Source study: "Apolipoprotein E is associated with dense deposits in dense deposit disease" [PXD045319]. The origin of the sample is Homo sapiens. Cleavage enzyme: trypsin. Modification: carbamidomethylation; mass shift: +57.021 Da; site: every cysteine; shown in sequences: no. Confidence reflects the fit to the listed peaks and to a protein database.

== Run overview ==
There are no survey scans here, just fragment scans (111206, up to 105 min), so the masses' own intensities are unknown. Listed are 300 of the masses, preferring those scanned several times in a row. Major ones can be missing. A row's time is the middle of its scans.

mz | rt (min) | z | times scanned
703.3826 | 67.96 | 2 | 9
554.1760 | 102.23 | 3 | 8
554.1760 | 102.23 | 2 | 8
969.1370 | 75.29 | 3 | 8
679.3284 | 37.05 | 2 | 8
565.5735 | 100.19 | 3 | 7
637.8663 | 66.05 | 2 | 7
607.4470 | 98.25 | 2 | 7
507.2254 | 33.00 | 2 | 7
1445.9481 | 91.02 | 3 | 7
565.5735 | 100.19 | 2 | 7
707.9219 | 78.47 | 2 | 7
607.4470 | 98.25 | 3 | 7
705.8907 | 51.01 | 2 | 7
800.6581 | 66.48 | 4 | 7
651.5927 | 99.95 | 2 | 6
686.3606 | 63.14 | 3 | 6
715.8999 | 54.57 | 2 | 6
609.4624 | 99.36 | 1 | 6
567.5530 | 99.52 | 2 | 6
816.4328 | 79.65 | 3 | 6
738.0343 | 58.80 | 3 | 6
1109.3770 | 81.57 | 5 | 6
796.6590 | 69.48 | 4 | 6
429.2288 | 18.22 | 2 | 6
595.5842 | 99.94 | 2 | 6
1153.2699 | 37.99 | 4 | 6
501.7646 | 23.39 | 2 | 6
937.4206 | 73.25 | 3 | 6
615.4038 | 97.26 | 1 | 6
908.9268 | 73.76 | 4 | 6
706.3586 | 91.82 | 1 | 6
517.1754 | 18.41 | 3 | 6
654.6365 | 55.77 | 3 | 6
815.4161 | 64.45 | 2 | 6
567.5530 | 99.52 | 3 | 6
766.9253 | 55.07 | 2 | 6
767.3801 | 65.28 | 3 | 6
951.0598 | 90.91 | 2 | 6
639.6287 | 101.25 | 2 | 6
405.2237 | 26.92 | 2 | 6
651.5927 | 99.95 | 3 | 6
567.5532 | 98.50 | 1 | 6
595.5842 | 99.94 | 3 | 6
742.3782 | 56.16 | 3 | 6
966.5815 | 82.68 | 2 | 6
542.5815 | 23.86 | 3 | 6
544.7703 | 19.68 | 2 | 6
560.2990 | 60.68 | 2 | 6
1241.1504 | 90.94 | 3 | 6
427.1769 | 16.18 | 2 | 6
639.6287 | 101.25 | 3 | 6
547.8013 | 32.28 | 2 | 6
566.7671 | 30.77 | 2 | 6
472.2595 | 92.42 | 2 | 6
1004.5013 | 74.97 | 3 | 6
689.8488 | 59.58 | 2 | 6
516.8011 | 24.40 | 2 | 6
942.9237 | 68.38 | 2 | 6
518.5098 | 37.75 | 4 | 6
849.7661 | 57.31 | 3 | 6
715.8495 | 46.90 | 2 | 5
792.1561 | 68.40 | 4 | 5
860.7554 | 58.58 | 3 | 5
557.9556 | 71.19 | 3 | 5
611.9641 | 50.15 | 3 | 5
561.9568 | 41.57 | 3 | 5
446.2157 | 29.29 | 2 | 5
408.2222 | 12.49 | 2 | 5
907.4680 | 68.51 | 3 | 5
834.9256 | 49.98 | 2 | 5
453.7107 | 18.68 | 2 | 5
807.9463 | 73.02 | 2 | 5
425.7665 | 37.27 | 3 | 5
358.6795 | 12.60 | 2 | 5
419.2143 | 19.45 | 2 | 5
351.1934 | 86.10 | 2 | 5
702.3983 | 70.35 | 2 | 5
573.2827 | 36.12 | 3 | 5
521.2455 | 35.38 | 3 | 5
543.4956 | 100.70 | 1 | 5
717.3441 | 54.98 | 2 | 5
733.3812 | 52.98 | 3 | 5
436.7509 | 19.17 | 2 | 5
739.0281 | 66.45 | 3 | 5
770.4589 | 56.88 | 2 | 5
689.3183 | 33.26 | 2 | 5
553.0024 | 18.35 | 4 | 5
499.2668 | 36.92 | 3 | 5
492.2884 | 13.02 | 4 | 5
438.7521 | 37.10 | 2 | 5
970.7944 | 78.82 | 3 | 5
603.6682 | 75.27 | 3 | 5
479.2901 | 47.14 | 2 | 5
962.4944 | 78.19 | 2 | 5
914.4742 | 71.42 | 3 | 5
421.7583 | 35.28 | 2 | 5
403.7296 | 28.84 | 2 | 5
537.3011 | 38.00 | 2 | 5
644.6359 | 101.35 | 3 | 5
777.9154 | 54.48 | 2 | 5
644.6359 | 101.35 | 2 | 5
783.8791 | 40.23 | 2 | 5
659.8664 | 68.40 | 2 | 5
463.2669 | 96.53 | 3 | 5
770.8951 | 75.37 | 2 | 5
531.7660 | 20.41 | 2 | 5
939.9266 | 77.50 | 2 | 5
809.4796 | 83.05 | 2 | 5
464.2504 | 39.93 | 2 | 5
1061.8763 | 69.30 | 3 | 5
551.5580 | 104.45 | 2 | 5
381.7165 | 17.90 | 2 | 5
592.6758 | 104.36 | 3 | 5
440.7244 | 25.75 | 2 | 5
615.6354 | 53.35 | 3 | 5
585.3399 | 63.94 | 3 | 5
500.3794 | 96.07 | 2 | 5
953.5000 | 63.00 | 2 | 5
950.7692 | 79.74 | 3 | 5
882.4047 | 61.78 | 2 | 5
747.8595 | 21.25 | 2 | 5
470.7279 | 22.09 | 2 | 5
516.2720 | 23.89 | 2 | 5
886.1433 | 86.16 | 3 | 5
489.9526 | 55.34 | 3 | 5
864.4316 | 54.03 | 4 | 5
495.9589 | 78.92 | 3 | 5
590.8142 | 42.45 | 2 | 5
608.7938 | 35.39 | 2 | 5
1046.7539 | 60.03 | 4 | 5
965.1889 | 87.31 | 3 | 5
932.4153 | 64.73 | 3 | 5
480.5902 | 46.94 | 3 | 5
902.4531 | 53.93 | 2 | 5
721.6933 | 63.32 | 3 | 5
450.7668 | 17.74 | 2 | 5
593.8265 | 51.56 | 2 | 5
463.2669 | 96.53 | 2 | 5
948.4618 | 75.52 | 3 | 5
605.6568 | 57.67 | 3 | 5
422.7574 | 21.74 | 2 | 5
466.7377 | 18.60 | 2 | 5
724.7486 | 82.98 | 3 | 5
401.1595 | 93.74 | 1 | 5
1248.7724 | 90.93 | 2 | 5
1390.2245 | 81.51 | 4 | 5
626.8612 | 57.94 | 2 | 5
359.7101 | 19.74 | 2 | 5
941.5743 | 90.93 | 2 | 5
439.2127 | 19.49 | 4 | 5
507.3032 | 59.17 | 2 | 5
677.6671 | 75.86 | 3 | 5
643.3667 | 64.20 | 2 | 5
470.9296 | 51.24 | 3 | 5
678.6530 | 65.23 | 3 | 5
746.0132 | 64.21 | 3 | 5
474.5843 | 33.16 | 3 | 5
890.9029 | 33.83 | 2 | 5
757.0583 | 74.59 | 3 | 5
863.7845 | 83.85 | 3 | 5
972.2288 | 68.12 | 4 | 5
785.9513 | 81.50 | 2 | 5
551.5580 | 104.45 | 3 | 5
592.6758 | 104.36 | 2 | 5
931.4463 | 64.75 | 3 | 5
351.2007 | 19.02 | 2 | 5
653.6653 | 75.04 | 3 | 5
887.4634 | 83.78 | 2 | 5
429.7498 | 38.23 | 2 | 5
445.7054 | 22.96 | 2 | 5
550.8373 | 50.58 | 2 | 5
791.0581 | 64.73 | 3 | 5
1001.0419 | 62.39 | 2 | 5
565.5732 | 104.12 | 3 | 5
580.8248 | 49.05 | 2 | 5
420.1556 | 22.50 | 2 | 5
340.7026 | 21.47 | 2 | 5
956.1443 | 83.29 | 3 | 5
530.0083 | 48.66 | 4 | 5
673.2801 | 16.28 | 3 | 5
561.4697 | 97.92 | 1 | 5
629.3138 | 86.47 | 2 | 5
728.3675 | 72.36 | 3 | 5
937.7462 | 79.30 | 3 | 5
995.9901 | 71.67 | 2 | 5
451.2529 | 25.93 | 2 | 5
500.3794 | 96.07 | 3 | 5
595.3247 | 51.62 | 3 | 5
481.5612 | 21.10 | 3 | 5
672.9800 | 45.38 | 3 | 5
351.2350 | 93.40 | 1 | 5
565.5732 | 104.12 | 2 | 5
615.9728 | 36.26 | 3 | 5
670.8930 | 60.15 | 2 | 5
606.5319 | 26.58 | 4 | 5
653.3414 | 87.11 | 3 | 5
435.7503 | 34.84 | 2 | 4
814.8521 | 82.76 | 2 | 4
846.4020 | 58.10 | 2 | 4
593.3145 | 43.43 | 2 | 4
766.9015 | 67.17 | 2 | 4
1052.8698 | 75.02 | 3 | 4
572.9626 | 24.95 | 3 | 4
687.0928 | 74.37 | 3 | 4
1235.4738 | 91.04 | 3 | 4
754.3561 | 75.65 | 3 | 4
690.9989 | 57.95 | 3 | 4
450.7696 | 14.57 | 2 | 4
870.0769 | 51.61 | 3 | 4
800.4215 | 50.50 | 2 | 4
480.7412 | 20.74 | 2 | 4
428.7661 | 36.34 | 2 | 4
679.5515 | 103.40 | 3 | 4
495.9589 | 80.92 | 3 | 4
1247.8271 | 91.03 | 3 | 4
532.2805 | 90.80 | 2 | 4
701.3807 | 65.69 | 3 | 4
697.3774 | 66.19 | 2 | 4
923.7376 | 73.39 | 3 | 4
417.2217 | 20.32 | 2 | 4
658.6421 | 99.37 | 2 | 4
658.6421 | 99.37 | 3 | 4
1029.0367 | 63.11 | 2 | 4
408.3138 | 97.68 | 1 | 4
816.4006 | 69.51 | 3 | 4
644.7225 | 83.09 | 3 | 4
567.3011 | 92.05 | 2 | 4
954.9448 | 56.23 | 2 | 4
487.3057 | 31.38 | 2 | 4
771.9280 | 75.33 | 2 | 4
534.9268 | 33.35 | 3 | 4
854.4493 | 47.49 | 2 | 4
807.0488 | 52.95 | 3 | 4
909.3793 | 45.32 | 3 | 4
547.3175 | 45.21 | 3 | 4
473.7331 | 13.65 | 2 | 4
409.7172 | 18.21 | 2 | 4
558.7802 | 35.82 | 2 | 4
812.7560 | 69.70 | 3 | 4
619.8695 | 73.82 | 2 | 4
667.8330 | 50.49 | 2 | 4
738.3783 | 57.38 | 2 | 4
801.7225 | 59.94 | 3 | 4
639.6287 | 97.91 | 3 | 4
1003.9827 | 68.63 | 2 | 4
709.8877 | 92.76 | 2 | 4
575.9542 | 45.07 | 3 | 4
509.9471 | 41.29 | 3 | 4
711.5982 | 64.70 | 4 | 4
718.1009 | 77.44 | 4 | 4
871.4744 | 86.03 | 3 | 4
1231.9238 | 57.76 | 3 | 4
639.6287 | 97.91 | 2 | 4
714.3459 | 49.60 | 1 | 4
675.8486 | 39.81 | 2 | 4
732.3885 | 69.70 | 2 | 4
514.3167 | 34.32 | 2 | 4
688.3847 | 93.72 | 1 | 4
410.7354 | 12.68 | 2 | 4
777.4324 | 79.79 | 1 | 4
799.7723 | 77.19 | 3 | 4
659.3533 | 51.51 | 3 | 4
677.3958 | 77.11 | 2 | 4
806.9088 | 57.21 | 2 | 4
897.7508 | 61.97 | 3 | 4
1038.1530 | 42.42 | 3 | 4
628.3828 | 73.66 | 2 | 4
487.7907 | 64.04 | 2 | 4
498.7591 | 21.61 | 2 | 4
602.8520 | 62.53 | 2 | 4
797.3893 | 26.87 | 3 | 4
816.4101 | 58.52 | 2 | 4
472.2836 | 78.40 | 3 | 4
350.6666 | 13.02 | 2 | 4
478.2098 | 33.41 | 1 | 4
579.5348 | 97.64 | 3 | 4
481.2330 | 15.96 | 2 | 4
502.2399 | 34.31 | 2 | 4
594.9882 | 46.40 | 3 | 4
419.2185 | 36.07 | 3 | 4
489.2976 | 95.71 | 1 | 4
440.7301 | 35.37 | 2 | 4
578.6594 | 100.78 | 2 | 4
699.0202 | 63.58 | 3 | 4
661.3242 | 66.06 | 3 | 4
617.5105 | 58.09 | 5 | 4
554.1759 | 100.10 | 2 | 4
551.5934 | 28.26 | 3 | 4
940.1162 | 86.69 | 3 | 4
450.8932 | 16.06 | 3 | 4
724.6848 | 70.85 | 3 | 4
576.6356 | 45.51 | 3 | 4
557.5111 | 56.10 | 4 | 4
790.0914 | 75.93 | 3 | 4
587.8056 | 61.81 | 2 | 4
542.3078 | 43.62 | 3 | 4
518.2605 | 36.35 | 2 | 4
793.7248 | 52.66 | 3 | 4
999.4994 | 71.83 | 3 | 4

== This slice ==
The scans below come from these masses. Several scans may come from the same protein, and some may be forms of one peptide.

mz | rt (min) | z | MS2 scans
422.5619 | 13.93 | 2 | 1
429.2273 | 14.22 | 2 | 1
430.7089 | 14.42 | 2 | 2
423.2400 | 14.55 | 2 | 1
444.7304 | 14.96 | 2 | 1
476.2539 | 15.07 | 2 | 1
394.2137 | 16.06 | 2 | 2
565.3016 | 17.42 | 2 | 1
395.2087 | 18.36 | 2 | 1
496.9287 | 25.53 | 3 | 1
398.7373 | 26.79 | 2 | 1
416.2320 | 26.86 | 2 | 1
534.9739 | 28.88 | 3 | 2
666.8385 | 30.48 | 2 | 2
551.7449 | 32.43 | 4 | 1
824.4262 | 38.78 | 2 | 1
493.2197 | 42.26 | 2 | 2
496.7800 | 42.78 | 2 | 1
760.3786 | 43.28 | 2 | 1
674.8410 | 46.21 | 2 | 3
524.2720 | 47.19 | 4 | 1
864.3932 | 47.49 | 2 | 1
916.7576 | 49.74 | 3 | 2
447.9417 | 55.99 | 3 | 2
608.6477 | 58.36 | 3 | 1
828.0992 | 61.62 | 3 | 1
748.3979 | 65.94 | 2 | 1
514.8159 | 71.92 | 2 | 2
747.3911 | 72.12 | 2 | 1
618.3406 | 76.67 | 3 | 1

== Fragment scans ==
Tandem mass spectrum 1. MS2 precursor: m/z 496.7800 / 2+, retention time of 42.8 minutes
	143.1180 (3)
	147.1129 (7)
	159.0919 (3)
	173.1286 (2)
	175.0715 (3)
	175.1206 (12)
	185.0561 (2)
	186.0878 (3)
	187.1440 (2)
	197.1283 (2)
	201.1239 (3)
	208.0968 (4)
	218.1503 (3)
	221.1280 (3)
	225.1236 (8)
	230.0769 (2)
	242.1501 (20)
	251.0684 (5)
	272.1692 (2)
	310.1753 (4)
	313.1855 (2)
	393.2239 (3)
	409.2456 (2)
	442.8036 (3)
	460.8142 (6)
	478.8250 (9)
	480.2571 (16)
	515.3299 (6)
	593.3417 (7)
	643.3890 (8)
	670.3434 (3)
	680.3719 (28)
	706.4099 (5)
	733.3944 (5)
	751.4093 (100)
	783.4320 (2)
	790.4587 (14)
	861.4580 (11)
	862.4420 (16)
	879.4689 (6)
Potential peptides:
* LQASISAFR (confident)
Protein: Inverted formin-2 (INF2, Q27J81)
Assigned peaks: 173.1286 internal SI-CO, 175.1206 y1, 201.1239 internal SI, 225.1236 b2-NH3, 242.1501 b2, 313.1855 b3, 393.2239 y3, 480.2571 y4, 593.3417 y5, 680.3719 y6, 733.3944 y7-H2O, 751.4093 y7, 861.4580 y8-H2O, 862.4420 y8-NH3, 879.4689 y8

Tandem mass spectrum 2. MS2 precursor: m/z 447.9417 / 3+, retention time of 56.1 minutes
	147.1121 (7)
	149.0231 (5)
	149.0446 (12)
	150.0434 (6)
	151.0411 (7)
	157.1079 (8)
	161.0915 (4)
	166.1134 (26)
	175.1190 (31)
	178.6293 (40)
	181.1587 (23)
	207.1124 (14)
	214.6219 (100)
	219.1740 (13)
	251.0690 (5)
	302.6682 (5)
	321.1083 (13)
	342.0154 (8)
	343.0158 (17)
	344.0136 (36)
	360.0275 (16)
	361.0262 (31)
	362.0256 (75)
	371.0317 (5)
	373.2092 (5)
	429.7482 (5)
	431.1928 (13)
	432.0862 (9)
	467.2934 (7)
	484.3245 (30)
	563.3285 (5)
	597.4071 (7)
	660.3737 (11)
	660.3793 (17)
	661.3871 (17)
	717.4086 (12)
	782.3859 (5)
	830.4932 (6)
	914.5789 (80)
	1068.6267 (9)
Potential peptides:
* RRN(deam)GFLLPLVR (confident)
Protein: Eosinophil peroxidase (EPX, P11678)
Assigned peaks: 157.1079 b2²⁺, 175.1190 y1, 214.6219 b3²⁺, 373.2092 b6²⁺, 429.7482 b7²⁺, 467.2934 y4-NH3, 484.3245 y4, 597.4071 y5, 914.5789 y8, 1068.6267 b9

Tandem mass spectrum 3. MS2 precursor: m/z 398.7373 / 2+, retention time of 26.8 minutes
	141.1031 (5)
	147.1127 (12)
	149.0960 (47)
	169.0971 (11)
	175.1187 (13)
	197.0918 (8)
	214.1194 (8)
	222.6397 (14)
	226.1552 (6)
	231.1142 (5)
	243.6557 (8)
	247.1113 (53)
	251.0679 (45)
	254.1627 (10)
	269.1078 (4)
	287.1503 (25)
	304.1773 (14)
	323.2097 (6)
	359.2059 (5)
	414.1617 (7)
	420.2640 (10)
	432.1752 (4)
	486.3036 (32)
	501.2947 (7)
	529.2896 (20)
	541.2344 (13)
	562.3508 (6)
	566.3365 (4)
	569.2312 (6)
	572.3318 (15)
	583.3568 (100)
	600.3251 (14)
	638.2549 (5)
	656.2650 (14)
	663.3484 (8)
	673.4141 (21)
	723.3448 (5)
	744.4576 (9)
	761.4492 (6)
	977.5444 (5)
Potential peptides:
* VNPPTLR (fairly confident)
Protein: Inverted formin-2 (INF2, Q27J81)
Assigned peaks: 175.1187 y1, 197.0918 b2-NH3, 214.1194 b2, 243.6557 y4²⁺, 486.3036 y4, 583.3568 y5

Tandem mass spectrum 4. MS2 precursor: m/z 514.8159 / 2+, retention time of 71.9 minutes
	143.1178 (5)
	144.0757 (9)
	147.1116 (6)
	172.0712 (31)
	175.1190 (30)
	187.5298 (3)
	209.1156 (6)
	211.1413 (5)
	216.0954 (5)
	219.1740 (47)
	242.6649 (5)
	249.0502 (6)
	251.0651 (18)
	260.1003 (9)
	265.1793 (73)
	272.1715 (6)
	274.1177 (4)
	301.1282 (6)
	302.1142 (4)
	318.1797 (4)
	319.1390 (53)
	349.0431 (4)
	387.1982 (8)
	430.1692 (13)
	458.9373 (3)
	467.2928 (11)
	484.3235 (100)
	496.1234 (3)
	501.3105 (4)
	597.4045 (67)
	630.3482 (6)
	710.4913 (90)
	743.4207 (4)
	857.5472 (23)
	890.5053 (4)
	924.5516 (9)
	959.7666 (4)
Against scan 2, this peptide measures about 313.19 Da lighter. The peaks in common include scan 2's y1, y4 and y5.
Potential peptides:
* NGFLLPLVR (confident)
Protein: Eosinophil peroxidase (EPX, P11678)
Assigned peaks: 144.0757 a2, 172.0712 b2, 175.1190 y1, 211.1413 internal LP, 242.6649 y4²⁺, 301.1282 b3-H2O, 302.1142 b3-NH3, 318.1797 internal GFL, 319.1390 b3, 467.2928 y4-NH3, 484.3235 y4, 597.4045 y5, 710.4913 y6

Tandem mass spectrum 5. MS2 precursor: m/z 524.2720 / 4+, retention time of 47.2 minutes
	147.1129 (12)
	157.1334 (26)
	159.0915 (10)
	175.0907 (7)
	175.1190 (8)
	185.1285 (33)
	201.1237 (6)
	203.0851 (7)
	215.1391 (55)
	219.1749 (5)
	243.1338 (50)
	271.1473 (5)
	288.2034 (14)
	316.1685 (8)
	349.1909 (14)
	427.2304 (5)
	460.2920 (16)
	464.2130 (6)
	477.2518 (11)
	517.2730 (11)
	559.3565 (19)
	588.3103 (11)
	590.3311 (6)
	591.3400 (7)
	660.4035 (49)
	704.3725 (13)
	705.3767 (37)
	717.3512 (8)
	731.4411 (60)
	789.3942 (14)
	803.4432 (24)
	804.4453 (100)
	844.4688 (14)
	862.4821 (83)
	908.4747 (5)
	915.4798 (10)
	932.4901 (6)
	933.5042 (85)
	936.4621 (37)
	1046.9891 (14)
Potential peptides:
* HRHMGAVFLLSQEAGGDLR (fairly confident)
Protein: Integrin alpha-3 (ITGA3, P26006)
Assigned peaks: 175.1190 y1, 288.2034 y2, 517.2730 y5, 588.3103 y6, 717.3512 y7, 789.3942 b7, 936.4621 b8
Apparently also in the isolation window: LEVNLQAMK [z=2] - 147.1129 y1, 243.1338 b2, 349.1909 y3, 477.2518 y4, 590.3311 y5, 704.3725 y6, 803.4432 y7, 932.4901 y8

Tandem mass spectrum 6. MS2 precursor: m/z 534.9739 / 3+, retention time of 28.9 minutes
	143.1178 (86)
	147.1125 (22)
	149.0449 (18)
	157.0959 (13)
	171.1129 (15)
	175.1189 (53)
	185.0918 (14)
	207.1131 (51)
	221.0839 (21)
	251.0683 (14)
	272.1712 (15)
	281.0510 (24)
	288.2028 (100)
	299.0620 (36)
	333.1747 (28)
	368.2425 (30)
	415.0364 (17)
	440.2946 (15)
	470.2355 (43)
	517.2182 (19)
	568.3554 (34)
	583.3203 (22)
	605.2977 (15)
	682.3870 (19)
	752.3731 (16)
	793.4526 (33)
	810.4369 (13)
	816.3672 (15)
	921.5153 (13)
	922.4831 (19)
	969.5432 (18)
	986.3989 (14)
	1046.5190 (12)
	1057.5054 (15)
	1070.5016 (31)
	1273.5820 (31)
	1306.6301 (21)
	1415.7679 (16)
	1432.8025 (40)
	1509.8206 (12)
Potential peptides:
* GLLRQPQQVIHGEK (confident)
Protein: Integrin alpha-3 (ITGA3, P26006)
Assigned peaks: 143.1178 a2, 147.1125 y1, 171.1129 b2, 333.1747 y3, 440.2946 b4, 470.2355 y4, 568.3554 b5, 583.3203 y5, 682.3870 y6, 810.4369 y7, 921.5153 b8, 1415.7679 y12-NH3, 1432.8025 y12

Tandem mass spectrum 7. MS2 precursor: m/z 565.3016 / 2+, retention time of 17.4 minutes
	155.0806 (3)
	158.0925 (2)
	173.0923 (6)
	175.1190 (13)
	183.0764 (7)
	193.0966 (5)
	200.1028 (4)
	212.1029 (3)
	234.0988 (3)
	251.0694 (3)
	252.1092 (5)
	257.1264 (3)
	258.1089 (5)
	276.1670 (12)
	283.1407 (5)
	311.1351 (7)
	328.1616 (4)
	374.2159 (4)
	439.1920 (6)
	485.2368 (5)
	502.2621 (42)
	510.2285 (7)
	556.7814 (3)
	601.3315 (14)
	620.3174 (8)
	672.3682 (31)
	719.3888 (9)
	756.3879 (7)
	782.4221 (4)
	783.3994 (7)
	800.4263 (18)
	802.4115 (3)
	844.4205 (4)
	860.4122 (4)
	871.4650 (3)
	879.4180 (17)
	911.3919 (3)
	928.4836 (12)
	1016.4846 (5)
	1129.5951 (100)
Potential peptides:
* LRELEDQAR (fairly confident)
Protein: KN motif and ankyrin repeat domain-containing protein 3 (KANK3, Q6NY19)
Assigned peaks: 158.0925 y1-NH3, 175.1190 y1, 374.2159 y3, 556.7814 precursor-NH3²⁺, 756.3879 b6, 860.4122 y7, 1129.5951 precursor
Apparently also in the isolation window: EAGAQAVPETR [z=2] - 258.1089 b3, 276.1670 y2, 502.2621 y4, 601.3315 y5, 672.3682 y6, 800.4263 y7, 871.4650 y8, 928.4836 y9

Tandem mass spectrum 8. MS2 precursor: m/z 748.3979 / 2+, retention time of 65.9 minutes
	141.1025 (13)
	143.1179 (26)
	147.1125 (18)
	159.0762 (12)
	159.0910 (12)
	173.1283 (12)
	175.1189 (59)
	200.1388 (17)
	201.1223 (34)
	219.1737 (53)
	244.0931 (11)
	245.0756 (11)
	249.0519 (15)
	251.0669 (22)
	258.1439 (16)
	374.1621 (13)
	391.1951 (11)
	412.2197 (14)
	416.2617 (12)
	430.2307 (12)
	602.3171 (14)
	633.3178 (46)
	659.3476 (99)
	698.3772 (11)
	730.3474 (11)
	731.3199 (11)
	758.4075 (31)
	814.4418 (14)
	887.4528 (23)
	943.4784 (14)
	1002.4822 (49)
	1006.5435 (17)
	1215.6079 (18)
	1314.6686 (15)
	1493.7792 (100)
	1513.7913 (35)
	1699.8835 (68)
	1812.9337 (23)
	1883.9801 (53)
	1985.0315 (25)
Potential peptides: not identified

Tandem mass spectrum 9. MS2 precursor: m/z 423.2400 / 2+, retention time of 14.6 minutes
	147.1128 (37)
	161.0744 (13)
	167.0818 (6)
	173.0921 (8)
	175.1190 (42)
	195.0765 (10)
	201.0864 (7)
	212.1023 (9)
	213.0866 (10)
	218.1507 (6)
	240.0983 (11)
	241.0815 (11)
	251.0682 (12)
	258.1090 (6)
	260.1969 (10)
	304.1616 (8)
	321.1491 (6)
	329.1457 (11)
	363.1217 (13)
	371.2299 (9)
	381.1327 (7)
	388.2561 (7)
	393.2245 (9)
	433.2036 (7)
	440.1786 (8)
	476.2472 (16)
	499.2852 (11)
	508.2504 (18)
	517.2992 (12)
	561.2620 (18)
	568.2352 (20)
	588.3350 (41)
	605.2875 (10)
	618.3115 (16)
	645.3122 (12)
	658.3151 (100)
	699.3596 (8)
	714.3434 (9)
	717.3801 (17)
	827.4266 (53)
Potential peptides:
* KEIQEAK (fairly confident)
Protein: Rho guanine nucleotide exchange factor 12 (ARHGEF12, Q9NZN5) (or a close relative)
Assigned peaks: 147.1128 y1, 218.1507 y2, 371.2299 b3, 499.2852 b4, 588.3350 y5, 699.3596 b6, 717.3801 y6

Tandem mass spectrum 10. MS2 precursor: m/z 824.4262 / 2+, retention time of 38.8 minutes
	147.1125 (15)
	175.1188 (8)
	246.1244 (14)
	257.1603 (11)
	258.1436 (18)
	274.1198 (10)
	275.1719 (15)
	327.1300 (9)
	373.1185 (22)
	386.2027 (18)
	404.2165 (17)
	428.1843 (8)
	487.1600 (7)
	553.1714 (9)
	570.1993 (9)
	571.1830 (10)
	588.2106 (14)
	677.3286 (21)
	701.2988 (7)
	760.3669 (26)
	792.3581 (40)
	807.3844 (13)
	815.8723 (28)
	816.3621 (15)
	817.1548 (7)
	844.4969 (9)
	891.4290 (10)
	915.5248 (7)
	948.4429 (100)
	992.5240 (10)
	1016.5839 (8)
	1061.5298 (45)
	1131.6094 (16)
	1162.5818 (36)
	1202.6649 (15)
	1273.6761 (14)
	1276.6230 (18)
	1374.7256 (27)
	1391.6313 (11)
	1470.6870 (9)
Potential peptides:
* SWTAADTAAQITQRK (fairly confident)
Protein: HLA class I histocompatibility antigen, B alpha chain (HLA-B, P01889) (or a close relative)
Assigned peaks: 147.1125 y1, 246.1244 a2, 274.1198 b2, 428.1843 b4-H2O, 844.4969 y7, 915.5248 y8, 1016.5839 y9, 1131.6094 y10, 1202.6649 y11, 1273.6761 y12, 1374.7256 y13
Apparently also in the isolation window: CPDNTLGVDCIEQK [z=2] - 275.1719 y2, 373.1185 b3, 404.2165 y3, 487.1600 b4, 588.2106 b5, 677.3286 y5, 792.3581 y6, 948.4429 y8, 1061.5298 y9, 1162.5818 y10, 1276.6230 y11

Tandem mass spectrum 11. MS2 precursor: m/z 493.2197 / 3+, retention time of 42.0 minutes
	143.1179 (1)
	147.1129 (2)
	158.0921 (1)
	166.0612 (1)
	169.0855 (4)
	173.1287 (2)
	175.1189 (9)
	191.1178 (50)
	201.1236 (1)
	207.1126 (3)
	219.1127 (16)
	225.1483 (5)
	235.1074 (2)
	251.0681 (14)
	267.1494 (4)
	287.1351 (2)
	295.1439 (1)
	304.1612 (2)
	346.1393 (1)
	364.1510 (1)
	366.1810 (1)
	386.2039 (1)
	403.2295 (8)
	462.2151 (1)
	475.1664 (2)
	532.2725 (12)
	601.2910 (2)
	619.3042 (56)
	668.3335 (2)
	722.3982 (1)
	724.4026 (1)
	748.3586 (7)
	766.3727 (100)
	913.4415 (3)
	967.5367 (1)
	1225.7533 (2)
Potential peptides:
* VTADGEQ(deam)TGQDAER (doubtful)
* VTADGEQTGQ(deam)DAER (doubtful)
Protein: Laminin subunit alpha-2 (LAMA2, P24043), if the peptide is right
Assigned peaks for the first candidate: 158.0921 y1-NH3, 173.1287 a2, 175.1189 y1, 201.1236 b2, 287.1351 y2-NH3, 304.1612 y2

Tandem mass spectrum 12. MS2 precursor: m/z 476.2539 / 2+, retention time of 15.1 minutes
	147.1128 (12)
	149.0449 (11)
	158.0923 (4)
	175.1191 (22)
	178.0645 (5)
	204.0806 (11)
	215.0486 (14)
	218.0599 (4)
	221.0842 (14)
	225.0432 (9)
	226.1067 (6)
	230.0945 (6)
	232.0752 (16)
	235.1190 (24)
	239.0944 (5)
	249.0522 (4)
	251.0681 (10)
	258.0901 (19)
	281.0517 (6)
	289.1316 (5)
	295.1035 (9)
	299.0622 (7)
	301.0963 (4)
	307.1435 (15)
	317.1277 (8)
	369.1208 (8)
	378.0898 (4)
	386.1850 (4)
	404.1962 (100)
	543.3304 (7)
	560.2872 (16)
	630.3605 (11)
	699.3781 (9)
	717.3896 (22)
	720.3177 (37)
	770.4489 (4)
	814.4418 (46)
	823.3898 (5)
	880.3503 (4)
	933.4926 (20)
Potential peptides:
* HPSSPSALR (confident)
Protein: Vinexin (SORBS3, O60504)
Assigned peaks: 158.0923 y1-NH3, 175.1191 y1, 235.1190 b2, 543.3304 y5, 630.3605 y6, 699.3781 y7-H2O, 717.3896 y7, 814.4418 y8

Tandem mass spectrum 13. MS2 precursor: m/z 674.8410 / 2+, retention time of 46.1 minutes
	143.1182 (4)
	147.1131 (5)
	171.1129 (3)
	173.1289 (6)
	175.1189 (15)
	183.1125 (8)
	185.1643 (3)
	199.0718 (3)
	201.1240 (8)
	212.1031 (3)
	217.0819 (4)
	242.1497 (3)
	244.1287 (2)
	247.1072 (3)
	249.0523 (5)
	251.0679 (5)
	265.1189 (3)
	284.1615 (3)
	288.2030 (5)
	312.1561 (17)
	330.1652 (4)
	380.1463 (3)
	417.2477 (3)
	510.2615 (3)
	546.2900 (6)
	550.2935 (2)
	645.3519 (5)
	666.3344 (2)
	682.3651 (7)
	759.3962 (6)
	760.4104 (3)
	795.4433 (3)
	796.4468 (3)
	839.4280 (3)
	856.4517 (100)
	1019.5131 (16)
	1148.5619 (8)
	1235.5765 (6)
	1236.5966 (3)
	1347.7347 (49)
Potential peptides:
* LSEYPNVEELR (confident)
Protein: Rho guanine nucleotide exchange factor 12 (ARHGEF12, Q9NZN5)
Assigned peaks: 173.1289 a2, 175.1189 y1, 183.1125 b2-H2O, 199.0718 internal SE-H2O, 201.1240 b2, 212.1031 internal PN, 217.0819 internal SE, 288.2030 y2, 312.1561 b3-H2O, 330.1652 b3, 380.1463 internal SEY, 417.2477 y3, 510.2615 y8²⁺, 546.2900 y4, 645.3519 y5, 666.3344 precursor-NH3²⁺, 759.3962 y6, 839.4280 y7-NH3, 856.4517 y7, 1019.5131 y8, 1148.5619 y9, 1235.5765 y10

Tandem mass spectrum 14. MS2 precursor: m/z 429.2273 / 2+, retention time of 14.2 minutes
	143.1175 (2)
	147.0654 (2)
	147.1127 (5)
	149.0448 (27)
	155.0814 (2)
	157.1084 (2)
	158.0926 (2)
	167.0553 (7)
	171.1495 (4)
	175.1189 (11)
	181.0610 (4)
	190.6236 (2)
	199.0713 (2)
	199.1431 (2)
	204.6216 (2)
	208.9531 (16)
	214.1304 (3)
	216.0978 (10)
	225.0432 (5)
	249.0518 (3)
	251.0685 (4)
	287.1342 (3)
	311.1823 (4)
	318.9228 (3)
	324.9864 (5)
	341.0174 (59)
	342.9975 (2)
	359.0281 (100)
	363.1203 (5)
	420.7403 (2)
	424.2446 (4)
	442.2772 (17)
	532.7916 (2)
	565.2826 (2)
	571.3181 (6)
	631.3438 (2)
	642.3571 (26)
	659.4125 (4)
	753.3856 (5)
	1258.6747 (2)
Potential peptides:
* SQAEPVAR (confident)
Protein: KN motif and ankyrin repeat domain-containing protein 3 (KANK3, Q6NY19)
Assigned peaks: 157.1084 y1-H2O, 158.0926 y1-NH3, 175.1189 y1, 199.0713 b2-NH3, 216.0978 b2, 287.1342 b3, 442.2772 y4, 571.3181 y5, 642.3571 y6, 753.3856 y7-NH3

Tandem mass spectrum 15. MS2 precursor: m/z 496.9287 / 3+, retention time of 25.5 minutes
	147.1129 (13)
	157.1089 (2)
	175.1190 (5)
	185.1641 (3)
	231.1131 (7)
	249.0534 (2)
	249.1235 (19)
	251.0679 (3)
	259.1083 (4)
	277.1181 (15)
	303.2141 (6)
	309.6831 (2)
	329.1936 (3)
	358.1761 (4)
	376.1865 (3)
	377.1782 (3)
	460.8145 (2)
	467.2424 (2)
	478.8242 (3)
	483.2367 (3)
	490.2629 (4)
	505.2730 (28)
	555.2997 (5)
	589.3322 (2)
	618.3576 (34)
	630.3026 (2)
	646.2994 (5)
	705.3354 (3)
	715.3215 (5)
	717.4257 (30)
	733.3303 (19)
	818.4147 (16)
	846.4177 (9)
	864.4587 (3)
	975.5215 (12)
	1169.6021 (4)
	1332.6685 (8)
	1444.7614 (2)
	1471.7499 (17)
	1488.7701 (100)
Potential peptides:
* RYFYTSVSRPGR (fairly confident)
Protein: HLA class I histocompatibility antigen, B alpha chain (HLA-B, P01889)
Assigned peaks: 157.1089 y1-H2O, 175.1190 y1, 329.1936 y3, 467.2424 b3, 555.2997 y5-NH3, 630.3026 b4, 1169.6021 y10, 1332.6685 y11, 1488.7701 precursor

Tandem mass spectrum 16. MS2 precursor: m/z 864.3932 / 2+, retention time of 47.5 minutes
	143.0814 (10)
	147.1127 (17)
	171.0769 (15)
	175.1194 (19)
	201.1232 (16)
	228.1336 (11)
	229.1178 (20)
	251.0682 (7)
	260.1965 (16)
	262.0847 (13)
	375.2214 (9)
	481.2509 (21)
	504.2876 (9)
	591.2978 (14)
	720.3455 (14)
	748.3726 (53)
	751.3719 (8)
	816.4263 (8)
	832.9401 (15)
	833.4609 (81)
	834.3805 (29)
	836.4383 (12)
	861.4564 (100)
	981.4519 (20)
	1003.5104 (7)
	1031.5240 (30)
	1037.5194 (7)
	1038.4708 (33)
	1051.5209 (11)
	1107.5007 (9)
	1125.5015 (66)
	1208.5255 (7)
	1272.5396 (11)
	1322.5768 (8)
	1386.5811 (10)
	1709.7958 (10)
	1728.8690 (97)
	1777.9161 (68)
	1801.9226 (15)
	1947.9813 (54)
Potential peptides:
* IDINM(ox)SGFNETDDLK (confident)
Protein: Plastin-3 (PLS3, P13797)
Assigned peaks: 147.1127 y1, 201.1232 a2, 229.1178 b2, 260.1965 y2, 375.2214 y3, 591.2978 y5, 720.3455 y6, 834.3805 y7, 981.4519 y8, 1038.4708 y9, 1107.5007 y10-H2O, 1125.5015 y10, 1272.5396 y11, 1322.5768 y12-CH4SO, 1386.5811 y12

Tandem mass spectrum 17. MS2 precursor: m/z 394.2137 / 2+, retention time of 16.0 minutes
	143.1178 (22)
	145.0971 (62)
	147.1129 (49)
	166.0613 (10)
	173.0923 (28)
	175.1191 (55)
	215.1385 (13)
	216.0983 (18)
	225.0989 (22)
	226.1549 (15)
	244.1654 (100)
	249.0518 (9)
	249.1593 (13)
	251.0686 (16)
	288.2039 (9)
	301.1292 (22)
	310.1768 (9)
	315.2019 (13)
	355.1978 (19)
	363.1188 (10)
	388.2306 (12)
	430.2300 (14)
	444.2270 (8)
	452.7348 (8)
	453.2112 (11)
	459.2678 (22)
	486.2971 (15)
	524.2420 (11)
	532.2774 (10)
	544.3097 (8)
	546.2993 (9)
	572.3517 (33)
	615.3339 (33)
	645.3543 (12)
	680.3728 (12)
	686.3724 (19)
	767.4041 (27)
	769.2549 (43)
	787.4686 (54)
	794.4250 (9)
Potential peptides:
* TAEIEPK (confident)
Protein: Basal cell adhesion molecule (BCAM, P50895)
Assigned peaks: 145.0971 a2, 147.1129 y1, 173.0923 b2, 226.1549 y2-H2O, 244.1654 y2, 355.1978 y3-H2O, 486.2971 y4, 615.3339 y5, 686.3724 y6

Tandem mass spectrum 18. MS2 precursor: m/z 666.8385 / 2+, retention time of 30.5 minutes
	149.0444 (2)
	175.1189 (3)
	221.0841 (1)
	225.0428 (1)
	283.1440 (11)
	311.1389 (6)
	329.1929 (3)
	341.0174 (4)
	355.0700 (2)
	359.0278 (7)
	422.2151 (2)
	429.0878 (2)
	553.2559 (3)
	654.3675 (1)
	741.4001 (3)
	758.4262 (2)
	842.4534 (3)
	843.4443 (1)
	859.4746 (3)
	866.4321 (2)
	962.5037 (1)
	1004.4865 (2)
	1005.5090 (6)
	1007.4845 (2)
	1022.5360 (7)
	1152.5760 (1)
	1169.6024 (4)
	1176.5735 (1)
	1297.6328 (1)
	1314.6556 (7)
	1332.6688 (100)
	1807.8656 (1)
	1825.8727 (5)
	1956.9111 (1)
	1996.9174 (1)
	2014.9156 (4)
Relative to scan 15, the neutral mass is about 156.10 Da lighter. Shared peaks include that scan's y1, y3 and y10. Shifted by that mass: scan 15's b3 to 311.1389 (b2 here).
Potential peptides:
* YFYTSVSRPGR (confident)
Protein: HLA class I histocompatibility antigen, B alpha chain (HLA-B, P01889)
Assigned peaks: 175.1189 y1, 283.1440 a2, 311.1389 b2, 329.1929 y3, 654.3675 y6-NH3, 741.4001 y7-NH3, 758.4262 y7, 842.4534 y8-NH3, 859.4746 y8, 1004.4865 b8, 1005.5090 y9-NH3, 1022.5360 y9, 1152.5760 y10-NH3, 1169.6024 y10, 1332.6688 precursor

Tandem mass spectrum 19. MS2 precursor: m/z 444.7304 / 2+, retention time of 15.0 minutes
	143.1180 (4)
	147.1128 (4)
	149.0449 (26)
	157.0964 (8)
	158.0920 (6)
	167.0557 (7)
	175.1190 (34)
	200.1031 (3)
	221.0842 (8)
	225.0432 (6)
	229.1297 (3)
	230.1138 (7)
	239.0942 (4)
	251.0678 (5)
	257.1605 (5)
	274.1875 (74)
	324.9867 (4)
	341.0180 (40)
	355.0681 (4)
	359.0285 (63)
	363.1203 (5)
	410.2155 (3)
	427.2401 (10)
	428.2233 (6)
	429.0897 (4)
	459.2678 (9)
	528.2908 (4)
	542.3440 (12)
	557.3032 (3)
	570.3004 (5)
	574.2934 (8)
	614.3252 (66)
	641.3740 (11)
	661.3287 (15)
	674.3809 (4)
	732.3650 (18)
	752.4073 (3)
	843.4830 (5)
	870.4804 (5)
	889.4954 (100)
Potential peptides:
* GVASDGGAVR (confident)
Protein: KN motif and ankyrin repeat domain-containing protein 3 (KANK3, Q6NY19)
Assigned peaks: 157.0964 b2, 158.0920 y1-NH3, 175.1190 y1, 257.1605 y2-NH3, 274.1875 y2, 459.2678 y5, 574.2934 y6, 661.3287 y7, 732.3650 y8

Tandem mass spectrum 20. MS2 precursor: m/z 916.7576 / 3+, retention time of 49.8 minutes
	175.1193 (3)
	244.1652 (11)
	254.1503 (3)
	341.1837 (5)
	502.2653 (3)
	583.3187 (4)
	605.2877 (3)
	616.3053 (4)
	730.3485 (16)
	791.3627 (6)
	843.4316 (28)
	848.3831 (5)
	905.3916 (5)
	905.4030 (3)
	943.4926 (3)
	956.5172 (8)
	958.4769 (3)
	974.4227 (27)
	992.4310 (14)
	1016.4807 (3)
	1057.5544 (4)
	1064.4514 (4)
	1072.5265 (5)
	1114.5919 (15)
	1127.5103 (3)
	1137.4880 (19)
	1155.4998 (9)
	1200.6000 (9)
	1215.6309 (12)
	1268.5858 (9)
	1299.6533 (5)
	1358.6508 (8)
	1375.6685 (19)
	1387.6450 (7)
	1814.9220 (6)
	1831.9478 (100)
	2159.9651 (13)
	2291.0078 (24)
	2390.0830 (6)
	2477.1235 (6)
Potential peptides:
* GTLSVMEDSAQEIATCNSRN(deam)GNPAPK (leaning)
* GTLSVMEDSAQEIATCN(deam)SRNGNPAPK (doubtful)
Localization is not certain.
Protein: Basal cell adhesion molecule (BCAM, P50895)
Assigned peaks for the first candidate: 244.1652 y2, 254.1503 b3-H2O, 341.1837 b4-H2O, 583.3187 y6, 1137.4880 y21-NH3²⁺, 1387.6450 y13, 2159.9651 y20, 2291.0078 y21, 2390.0830 y22, 2477.1235 y23

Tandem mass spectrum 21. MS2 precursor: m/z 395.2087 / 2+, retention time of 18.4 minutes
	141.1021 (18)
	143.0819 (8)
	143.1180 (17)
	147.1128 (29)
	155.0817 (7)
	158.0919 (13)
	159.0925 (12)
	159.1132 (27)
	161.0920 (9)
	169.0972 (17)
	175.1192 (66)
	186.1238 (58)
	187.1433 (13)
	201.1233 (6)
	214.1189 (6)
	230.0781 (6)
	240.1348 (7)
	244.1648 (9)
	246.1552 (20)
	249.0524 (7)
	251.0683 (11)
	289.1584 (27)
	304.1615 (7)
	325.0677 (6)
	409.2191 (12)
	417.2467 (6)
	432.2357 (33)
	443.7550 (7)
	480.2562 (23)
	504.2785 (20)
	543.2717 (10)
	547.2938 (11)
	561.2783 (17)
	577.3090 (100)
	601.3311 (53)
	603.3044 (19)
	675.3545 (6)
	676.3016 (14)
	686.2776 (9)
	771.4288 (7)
Potential peptides:
* STPSLER (confident)
Protein: IQ motif and SEC7 domain-containing protein 1 (IQSEC1, Q6DN90)
Assigned peaks: 158.0919 y1-NH3, 161.0920 a2, 175.1192 y1, 304.1615 y2, 417.2467 y3, 504.2785 y4, 601.3311 y5

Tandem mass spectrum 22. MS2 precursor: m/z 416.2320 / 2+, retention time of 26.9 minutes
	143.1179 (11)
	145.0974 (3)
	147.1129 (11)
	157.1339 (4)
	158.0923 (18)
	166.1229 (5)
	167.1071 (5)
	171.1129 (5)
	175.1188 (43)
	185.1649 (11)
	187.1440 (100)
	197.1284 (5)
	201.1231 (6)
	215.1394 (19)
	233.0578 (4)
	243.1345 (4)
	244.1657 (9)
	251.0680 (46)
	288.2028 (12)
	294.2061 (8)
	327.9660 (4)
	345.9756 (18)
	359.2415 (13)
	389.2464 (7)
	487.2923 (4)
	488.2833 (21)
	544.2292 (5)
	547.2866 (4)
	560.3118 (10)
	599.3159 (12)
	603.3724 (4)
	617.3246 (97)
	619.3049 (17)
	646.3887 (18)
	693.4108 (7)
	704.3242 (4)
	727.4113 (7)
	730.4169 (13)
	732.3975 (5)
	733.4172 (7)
Potential peptides:
* TLEEAIR (confident)
Protein: Annexin A11 (ANXA11, P50995) (or a close relative)
Assigned peaks: 158.0923 y1-NH3, 175.1188 y1, 187.1440 a2, 197.1284 b2-H2O, 215.1394 b2, 243.1345 internal LE, 288.2028 y2, 359.2415 y3, 488.2833 y4, 599.3159 y5-H2O, 617.3246 y5, 730.4169 y6

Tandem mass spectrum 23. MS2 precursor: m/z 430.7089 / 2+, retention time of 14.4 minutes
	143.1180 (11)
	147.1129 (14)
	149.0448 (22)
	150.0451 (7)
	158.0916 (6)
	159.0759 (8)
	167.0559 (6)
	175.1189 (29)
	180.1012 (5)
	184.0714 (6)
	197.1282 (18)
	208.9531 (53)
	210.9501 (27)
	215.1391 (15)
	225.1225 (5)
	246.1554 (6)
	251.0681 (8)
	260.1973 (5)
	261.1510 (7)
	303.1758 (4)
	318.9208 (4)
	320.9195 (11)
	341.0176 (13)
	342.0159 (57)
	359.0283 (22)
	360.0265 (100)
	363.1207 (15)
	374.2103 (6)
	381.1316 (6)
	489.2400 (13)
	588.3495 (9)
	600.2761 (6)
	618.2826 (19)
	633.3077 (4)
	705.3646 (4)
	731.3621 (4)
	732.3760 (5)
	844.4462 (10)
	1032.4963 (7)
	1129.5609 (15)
Potential peptides:
* ELEDQAR (confident)
Protein: KN motif and ankyrin repeat domain-containing protein 3 (KANK3, Q6NY19)
Assigned peaks: 158.0916 y1-NH3, 175.1189 y1, 215.1391 a2, 225.1225 b2-H2O, 246.1554 y2, 374.2103 y3, 489.2400 y4, 600.2761 y5-H2O, 618.2826 y5, 731.3621 y6

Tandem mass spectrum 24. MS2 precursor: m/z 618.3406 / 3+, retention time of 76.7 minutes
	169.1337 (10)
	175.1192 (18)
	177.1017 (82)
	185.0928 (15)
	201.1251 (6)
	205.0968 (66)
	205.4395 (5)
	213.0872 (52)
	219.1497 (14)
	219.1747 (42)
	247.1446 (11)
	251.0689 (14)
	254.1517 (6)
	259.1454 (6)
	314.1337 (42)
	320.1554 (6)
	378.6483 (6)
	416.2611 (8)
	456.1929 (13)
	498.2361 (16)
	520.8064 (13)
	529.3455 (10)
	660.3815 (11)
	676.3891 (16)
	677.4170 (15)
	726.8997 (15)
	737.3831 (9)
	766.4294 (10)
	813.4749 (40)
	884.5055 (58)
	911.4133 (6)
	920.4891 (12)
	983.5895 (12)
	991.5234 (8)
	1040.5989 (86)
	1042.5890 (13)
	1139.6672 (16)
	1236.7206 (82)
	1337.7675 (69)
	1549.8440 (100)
Potential peptides:
* GFVPDTPVGVAHFLLQR (confident)
Protein: IQ motif and SEC7 domain-containing protein 1 (IQSEC1, Q6DN90)
Assigned peaks: 175.1192 y1, 177.1017 a2, 185.0928 internal PD-CO, 205.0968 b2, 213.0872 internal PD, 219.1497 internal FV-CO, 247.1446 internal FV, 254.1517 internal PVG, 314.1337 internal PDT, 416.2611 y3, 498.2361 b5-H2O, 520.8064 y9²⁺, 529.3455 y4, 660.3815 y12-H2O²⁺, 726.8997 y13²⁺, 766.4294 y14-H2O²⁺, 813.4749 y6, 884.5055 y7, 1040.5989 y9, 1139.6672 y10, 1236.7206 y11, 1337.7675 y12, 1549.8440 y14

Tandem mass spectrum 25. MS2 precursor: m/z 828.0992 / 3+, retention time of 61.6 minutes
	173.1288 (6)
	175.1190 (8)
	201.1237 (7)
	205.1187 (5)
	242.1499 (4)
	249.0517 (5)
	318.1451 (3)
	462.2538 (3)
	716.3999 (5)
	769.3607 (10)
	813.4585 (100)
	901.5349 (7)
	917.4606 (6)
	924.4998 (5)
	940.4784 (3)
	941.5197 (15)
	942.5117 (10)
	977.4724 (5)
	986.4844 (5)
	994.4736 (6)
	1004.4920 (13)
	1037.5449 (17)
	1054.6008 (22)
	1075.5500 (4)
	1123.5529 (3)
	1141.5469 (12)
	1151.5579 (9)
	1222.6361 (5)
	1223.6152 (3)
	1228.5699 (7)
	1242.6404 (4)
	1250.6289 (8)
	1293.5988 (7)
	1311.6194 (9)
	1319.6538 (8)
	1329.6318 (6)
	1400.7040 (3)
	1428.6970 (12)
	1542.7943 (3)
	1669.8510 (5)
Potential peptides:
* STFNYRPGAFSTVLQPSNQVLR (fairly confident)
Protein: Vinexin (SORBS3, O60504)
Assigned peaks: 173.1288 internal TV-CO, 175.1190 y1, 201.1237 internal TV, 242.1499 internal LQ, 318.1451 b3-H2O, 462.2538 y8-H2O²⁺, 716.3999 y6, 769.3607 b6, 813.4585 y7, 924.4998 y8-NH3, 941.5197 y8, 994.4736 b9, 1054.6008 y9, 1123.5529 b10-H2O, 1141.5469 b10, 1228.5699 b11, 1311.6194 b12-H2O, 1329.6318 b12, 1400.7040 a13, 1428.6970 b13, 1669.8510 b15

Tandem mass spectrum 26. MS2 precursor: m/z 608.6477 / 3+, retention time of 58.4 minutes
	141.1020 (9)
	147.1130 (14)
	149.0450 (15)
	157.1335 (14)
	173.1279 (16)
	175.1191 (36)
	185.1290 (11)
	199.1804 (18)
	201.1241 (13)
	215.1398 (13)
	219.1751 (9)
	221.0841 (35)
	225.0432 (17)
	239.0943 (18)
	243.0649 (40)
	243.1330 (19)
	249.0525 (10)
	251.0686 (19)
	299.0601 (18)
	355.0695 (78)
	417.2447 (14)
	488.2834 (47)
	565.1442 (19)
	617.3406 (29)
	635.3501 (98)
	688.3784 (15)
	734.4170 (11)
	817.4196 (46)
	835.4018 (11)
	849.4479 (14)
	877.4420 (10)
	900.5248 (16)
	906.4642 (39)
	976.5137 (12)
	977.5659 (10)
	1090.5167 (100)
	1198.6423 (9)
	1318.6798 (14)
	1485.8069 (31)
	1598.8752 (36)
Potential peptides:
* VFRVDAETGDVFAIER (confident)
Protein: Cadherin-5 (CDH5, P33151)
Assigned peaks: 157.1335 internal AI-CO, 175.1191 y1, 185.1290 internal AI, 215.1398 internal IE-CO, 243.1330 internal IE, 417.2447 y3, 488.2834 y4, 617.3406 b5, 635.3501 y5, 688.3784 b6, 734.4170 y6, 817.4196 b7, 849.4479 y7, 906.4642 y8, 1090.5167 b10

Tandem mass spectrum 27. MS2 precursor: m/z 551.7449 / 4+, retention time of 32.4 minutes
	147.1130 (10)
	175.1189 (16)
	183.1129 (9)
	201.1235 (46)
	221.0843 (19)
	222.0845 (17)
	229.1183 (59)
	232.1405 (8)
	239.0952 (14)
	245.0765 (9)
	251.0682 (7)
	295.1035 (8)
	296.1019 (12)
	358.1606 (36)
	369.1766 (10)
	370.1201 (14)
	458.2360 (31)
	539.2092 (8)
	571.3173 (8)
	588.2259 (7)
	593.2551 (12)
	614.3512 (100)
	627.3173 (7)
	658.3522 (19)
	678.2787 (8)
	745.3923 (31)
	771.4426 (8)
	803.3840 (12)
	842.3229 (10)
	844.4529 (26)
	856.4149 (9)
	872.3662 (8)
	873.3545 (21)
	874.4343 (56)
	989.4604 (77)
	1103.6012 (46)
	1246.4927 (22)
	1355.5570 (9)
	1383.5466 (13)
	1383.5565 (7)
Potential peptides:
* DDRDASFHCAAHYSLPEGR (fairly confident)
Protein: Basal cell adhesion molecule (BCAM, P50895)
Assigned peaks: 175.1189 y1, 232.1405 y2, 458.2360 y4, 571.3173 y5, 588.2259 b10²⁺, 658.3522 y6, 1246.4927 b11, 1355.5570 a12, 1383.5466 b12
Apparently also in the isolation window: IDEMPEAAVK [z=2] - 147.1130 y1, 229.1183 b2, 358.1606 b3, 614.3512 y6, 745.3923 y7, 874.4343 y8, 989.4604 y9

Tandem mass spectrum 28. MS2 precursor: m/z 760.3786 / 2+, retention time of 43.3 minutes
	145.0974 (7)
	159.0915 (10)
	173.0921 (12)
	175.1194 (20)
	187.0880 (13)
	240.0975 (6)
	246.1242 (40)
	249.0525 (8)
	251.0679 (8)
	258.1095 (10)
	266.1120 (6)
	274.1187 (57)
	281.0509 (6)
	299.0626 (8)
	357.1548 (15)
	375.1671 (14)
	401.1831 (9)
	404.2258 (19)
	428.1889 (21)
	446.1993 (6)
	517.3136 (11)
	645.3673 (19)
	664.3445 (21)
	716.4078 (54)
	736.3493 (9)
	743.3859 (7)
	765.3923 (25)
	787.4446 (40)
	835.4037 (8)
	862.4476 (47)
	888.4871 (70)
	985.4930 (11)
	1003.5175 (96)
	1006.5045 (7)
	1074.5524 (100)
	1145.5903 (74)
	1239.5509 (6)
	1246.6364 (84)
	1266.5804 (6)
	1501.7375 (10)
Relative to scan 10, the neutral mass is about 128.10 Da lighter. Shared peaks include scan 10's b2. Moved by the same mass: scan 10's y7 to 716.4078 (y6 here), y8 to 787.4446 (y7 here), y9 to 888.4871 (y8 here), y10 to 1003.5175 (y9 here), y11 to 1074.5524 (y10 here).
Potential peptides:
* SWTAADTAAQITQR (confident)
Protein: HLA class I histocompatibility antigen, B alpha chain (HLA-B, P01889) (or a close relative)
Assigned peaks: 145.0974 internal TA-CO, 159.0915 imm. W, 173.0921 internal TA, 175.1194 y1, 246.1242 a2, 258.1095 internal AAD, 274.1187 b2, 357.1548 b3-H2O, 375.1671 b3, 404.2258 y3, 428.1889 b4-H2O, 446.1993 b4, 517.3136 y4, 645.3673 y5, 716.4078 y6, 787.4446 y7, 888.4871 y8, 1003.5175 y9, 1074.5524 y10, 1145.5903 y11, 1246.6364 y12

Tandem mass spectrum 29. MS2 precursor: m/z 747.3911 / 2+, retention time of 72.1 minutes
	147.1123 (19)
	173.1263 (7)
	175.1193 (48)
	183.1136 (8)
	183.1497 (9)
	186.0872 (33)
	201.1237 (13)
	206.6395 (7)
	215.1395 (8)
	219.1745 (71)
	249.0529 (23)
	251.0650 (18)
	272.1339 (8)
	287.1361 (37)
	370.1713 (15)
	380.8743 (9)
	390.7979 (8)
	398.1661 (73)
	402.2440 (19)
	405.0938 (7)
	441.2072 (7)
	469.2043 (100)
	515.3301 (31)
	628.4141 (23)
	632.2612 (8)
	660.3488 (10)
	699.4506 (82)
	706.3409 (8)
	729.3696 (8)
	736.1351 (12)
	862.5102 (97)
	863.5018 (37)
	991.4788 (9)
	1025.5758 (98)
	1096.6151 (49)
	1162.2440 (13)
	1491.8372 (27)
Potential peptides:
* (pyro)-QTGQAYYAILLNR (confident)
Protein: Laminin subunit alpha-2 (LAMA2, P24043)
Assigned peaks: 175.1193 y1, 186.0872 internal GQ, 272.1339 y2-NH3, 287.1361 internal TGQ, 370.1713 a4, 398.1661 b4, 402.2440 y3, 441.2072 a5, 469.2043 b5, 515.3301 y4, 628.4141 y5, 632.2612 b6, 699.4506 y6, 862.5102 y7, 1025.5758 y8, 1096.6151 y9

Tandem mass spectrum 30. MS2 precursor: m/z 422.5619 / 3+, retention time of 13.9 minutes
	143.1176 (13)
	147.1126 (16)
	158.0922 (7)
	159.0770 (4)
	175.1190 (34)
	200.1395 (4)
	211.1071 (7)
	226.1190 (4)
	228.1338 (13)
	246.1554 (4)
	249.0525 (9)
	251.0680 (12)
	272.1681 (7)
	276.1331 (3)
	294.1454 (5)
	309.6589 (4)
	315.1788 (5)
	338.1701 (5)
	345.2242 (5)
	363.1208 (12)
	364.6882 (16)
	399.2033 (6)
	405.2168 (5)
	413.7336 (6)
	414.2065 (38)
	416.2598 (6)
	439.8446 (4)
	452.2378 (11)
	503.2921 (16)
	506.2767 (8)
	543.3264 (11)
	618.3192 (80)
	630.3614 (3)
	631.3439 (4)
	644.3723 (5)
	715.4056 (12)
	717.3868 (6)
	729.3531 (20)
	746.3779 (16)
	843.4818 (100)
Relative to scan 12, this peptide measures about 314.17 Da heavier. Shared peaks include that scan's y1, y5, y6 and y7.
Potential peptides:
* SARHPSSPSALR (confident)
Protein: Vinexin (SORBS3, O60504)
Assigned peaks: 158.0922 b3²⁺, 159.0770 b2, 175.1190 y1, 272.1681 y5²⁺, 309.6589 b6-H2O²⁺, 315.1788 b3, 452.2378 b4, 543.3264 y5, 618.3192 b6-H2O, 630.3614 y6, 717.3868 y7
Apparently also in the isolation window: VQDSAVAR [z=2] - 228.1338 b2, 246.1554 y2, 345.2242 y3, 416.2598 y4, 503.2921 y5, 746.3779 y7

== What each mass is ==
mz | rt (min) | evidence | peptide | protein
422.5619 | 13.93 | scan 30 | SARHPSSPSALR | SORBS3
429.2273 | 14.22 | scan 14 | SQAEPVAR | KANK3
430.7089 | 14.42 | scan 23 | ELEDQAR | KANK3
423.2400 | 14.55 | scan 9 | KEIQEAK | ARHGEF12 (or a close relative)
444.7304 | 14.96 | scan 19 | GVASDGGAVR | KANK3
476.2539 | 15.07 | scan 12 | HPSSPSALR | SORBS3
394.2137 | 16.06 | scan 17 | TAEIEPK | BCAM
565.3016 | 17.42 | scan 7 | LRELEDQAR | KANK3
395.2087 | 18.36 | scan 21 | STPSLER | IQSEC1
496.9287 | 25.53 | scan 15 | RYFYTSVSRPGR | HLA-B
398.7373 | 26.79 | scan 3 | VNPPTLR | INF2
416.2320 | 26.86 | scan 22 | TLEEAIR | ANXA11 (or a close relative)
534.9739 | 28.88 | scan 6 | GLLRQPQQVIHGEK | ITGA3
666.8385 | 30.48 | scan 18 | YFYTSVSRPGR | HLA-B
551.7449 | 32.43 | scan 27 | DDRDASFHCAAHYSLPEGR | BCAM
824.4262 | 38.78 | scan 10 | SWTAADTAAQITQRK | HLA-B (or a close relative)
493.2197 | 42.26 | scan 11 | VTADGEQ(deam)TGQDAER (only a guess) | LAMA2, if the peptide is right
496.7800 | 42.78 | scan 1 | LQASISAFR | INF2
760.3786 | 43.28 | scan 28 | SWTAADTAAQITQR | HLA-B (or a close relative)
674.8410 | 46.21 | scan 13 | LSEYPNVEELR | ARHGEF12
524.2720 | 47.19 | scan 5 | HRHMGAVFLLSQEAGGDLR | ITGA3
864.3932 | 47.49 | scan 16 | IDINM(ox)SGFNETDDLK | PLS3
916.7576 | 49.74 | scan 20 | GTLSVMEDSAQEIATCNSRN(deam)GNPAPK (site uncertain) | BCAM
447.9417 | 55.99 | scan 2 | RRN(deam)GFLLPLVR | EPX
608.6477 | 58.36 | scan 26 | VFRVDAETGDVFAIER | CDH5
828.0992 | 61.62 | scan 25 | STFNYRPGAFSTVLQPSNQVLR | SORBS3
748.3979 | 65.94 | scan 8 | unknown | -
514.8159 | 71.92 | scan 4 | NGFLLPLVR | EPX
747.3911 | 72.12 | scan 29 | (pyro)-QTGQAYYAILLNR | LAMA2
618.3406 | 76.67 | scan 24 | GFVPDTPVGVAHFLLQR | IQSEC1

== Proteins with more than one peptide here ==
- Scans 1 and 3: 2 peptides of Inverted formin-2 (INF2, Q27J81). These scans cover residues 557-563 and 869-877 of its 1249 residues.
- Scans 2 and 4: 2 peptides of Eosinophil peroxidase (EPX, P11678). These scans cover residues 190-200 of its 715 residues.
- Scans 5 and 6: 2 peptides of Integrin alpha-3 (ITGA3, P26006). These scans cover residues 275-293 and 408-421 of its 1051 residues.
- Scans 7, 14, 19 and 23: 4 peptides of KN motif and ankyrin repeat domain-containing protein 3 (KANK3, Q6NY19). These scans cover residues 197-205, 568-577 and 592-599 of its 821 residues.
- Scans 9 and 13: 2 peptides of Rho guanine nucleotide exchange factor 12 (ARHGEF12, Q9NZN5). These scans cover residues 237-243 and 1001-1011 of its 1544 residues. 1 of the peptides could also come from a close relative.
- Scans 10, 15, 18 and 28: 4 peptides of HLA class I histocompatibility antigen, B alpha chain (HLA-B, P01889). These scans cover residues 30-41 and 156-170 of its 362 residues. 2 of the peptides could also come from a close relative.
- Scans 12, 25 and 30: 3 peptides of Vinexin (SORBS3, O60504). These scans cover residues 207-228 and 539-550 of its 671 residues.
- Scans 17, 20 and 27: 3 peptides of Basal cell adhesion molecule (BCAM, P50895). These scans cover residues 157-182, 229-247 and 452-458 of its 628 residues.
- Scans 21 and 24: 2 peptides of IQ motif and SEC7 domain-containing protein 1 (IQSEC1, Q6DN90). These scans cover residues 361-367 and 550-566 of its 963 residues.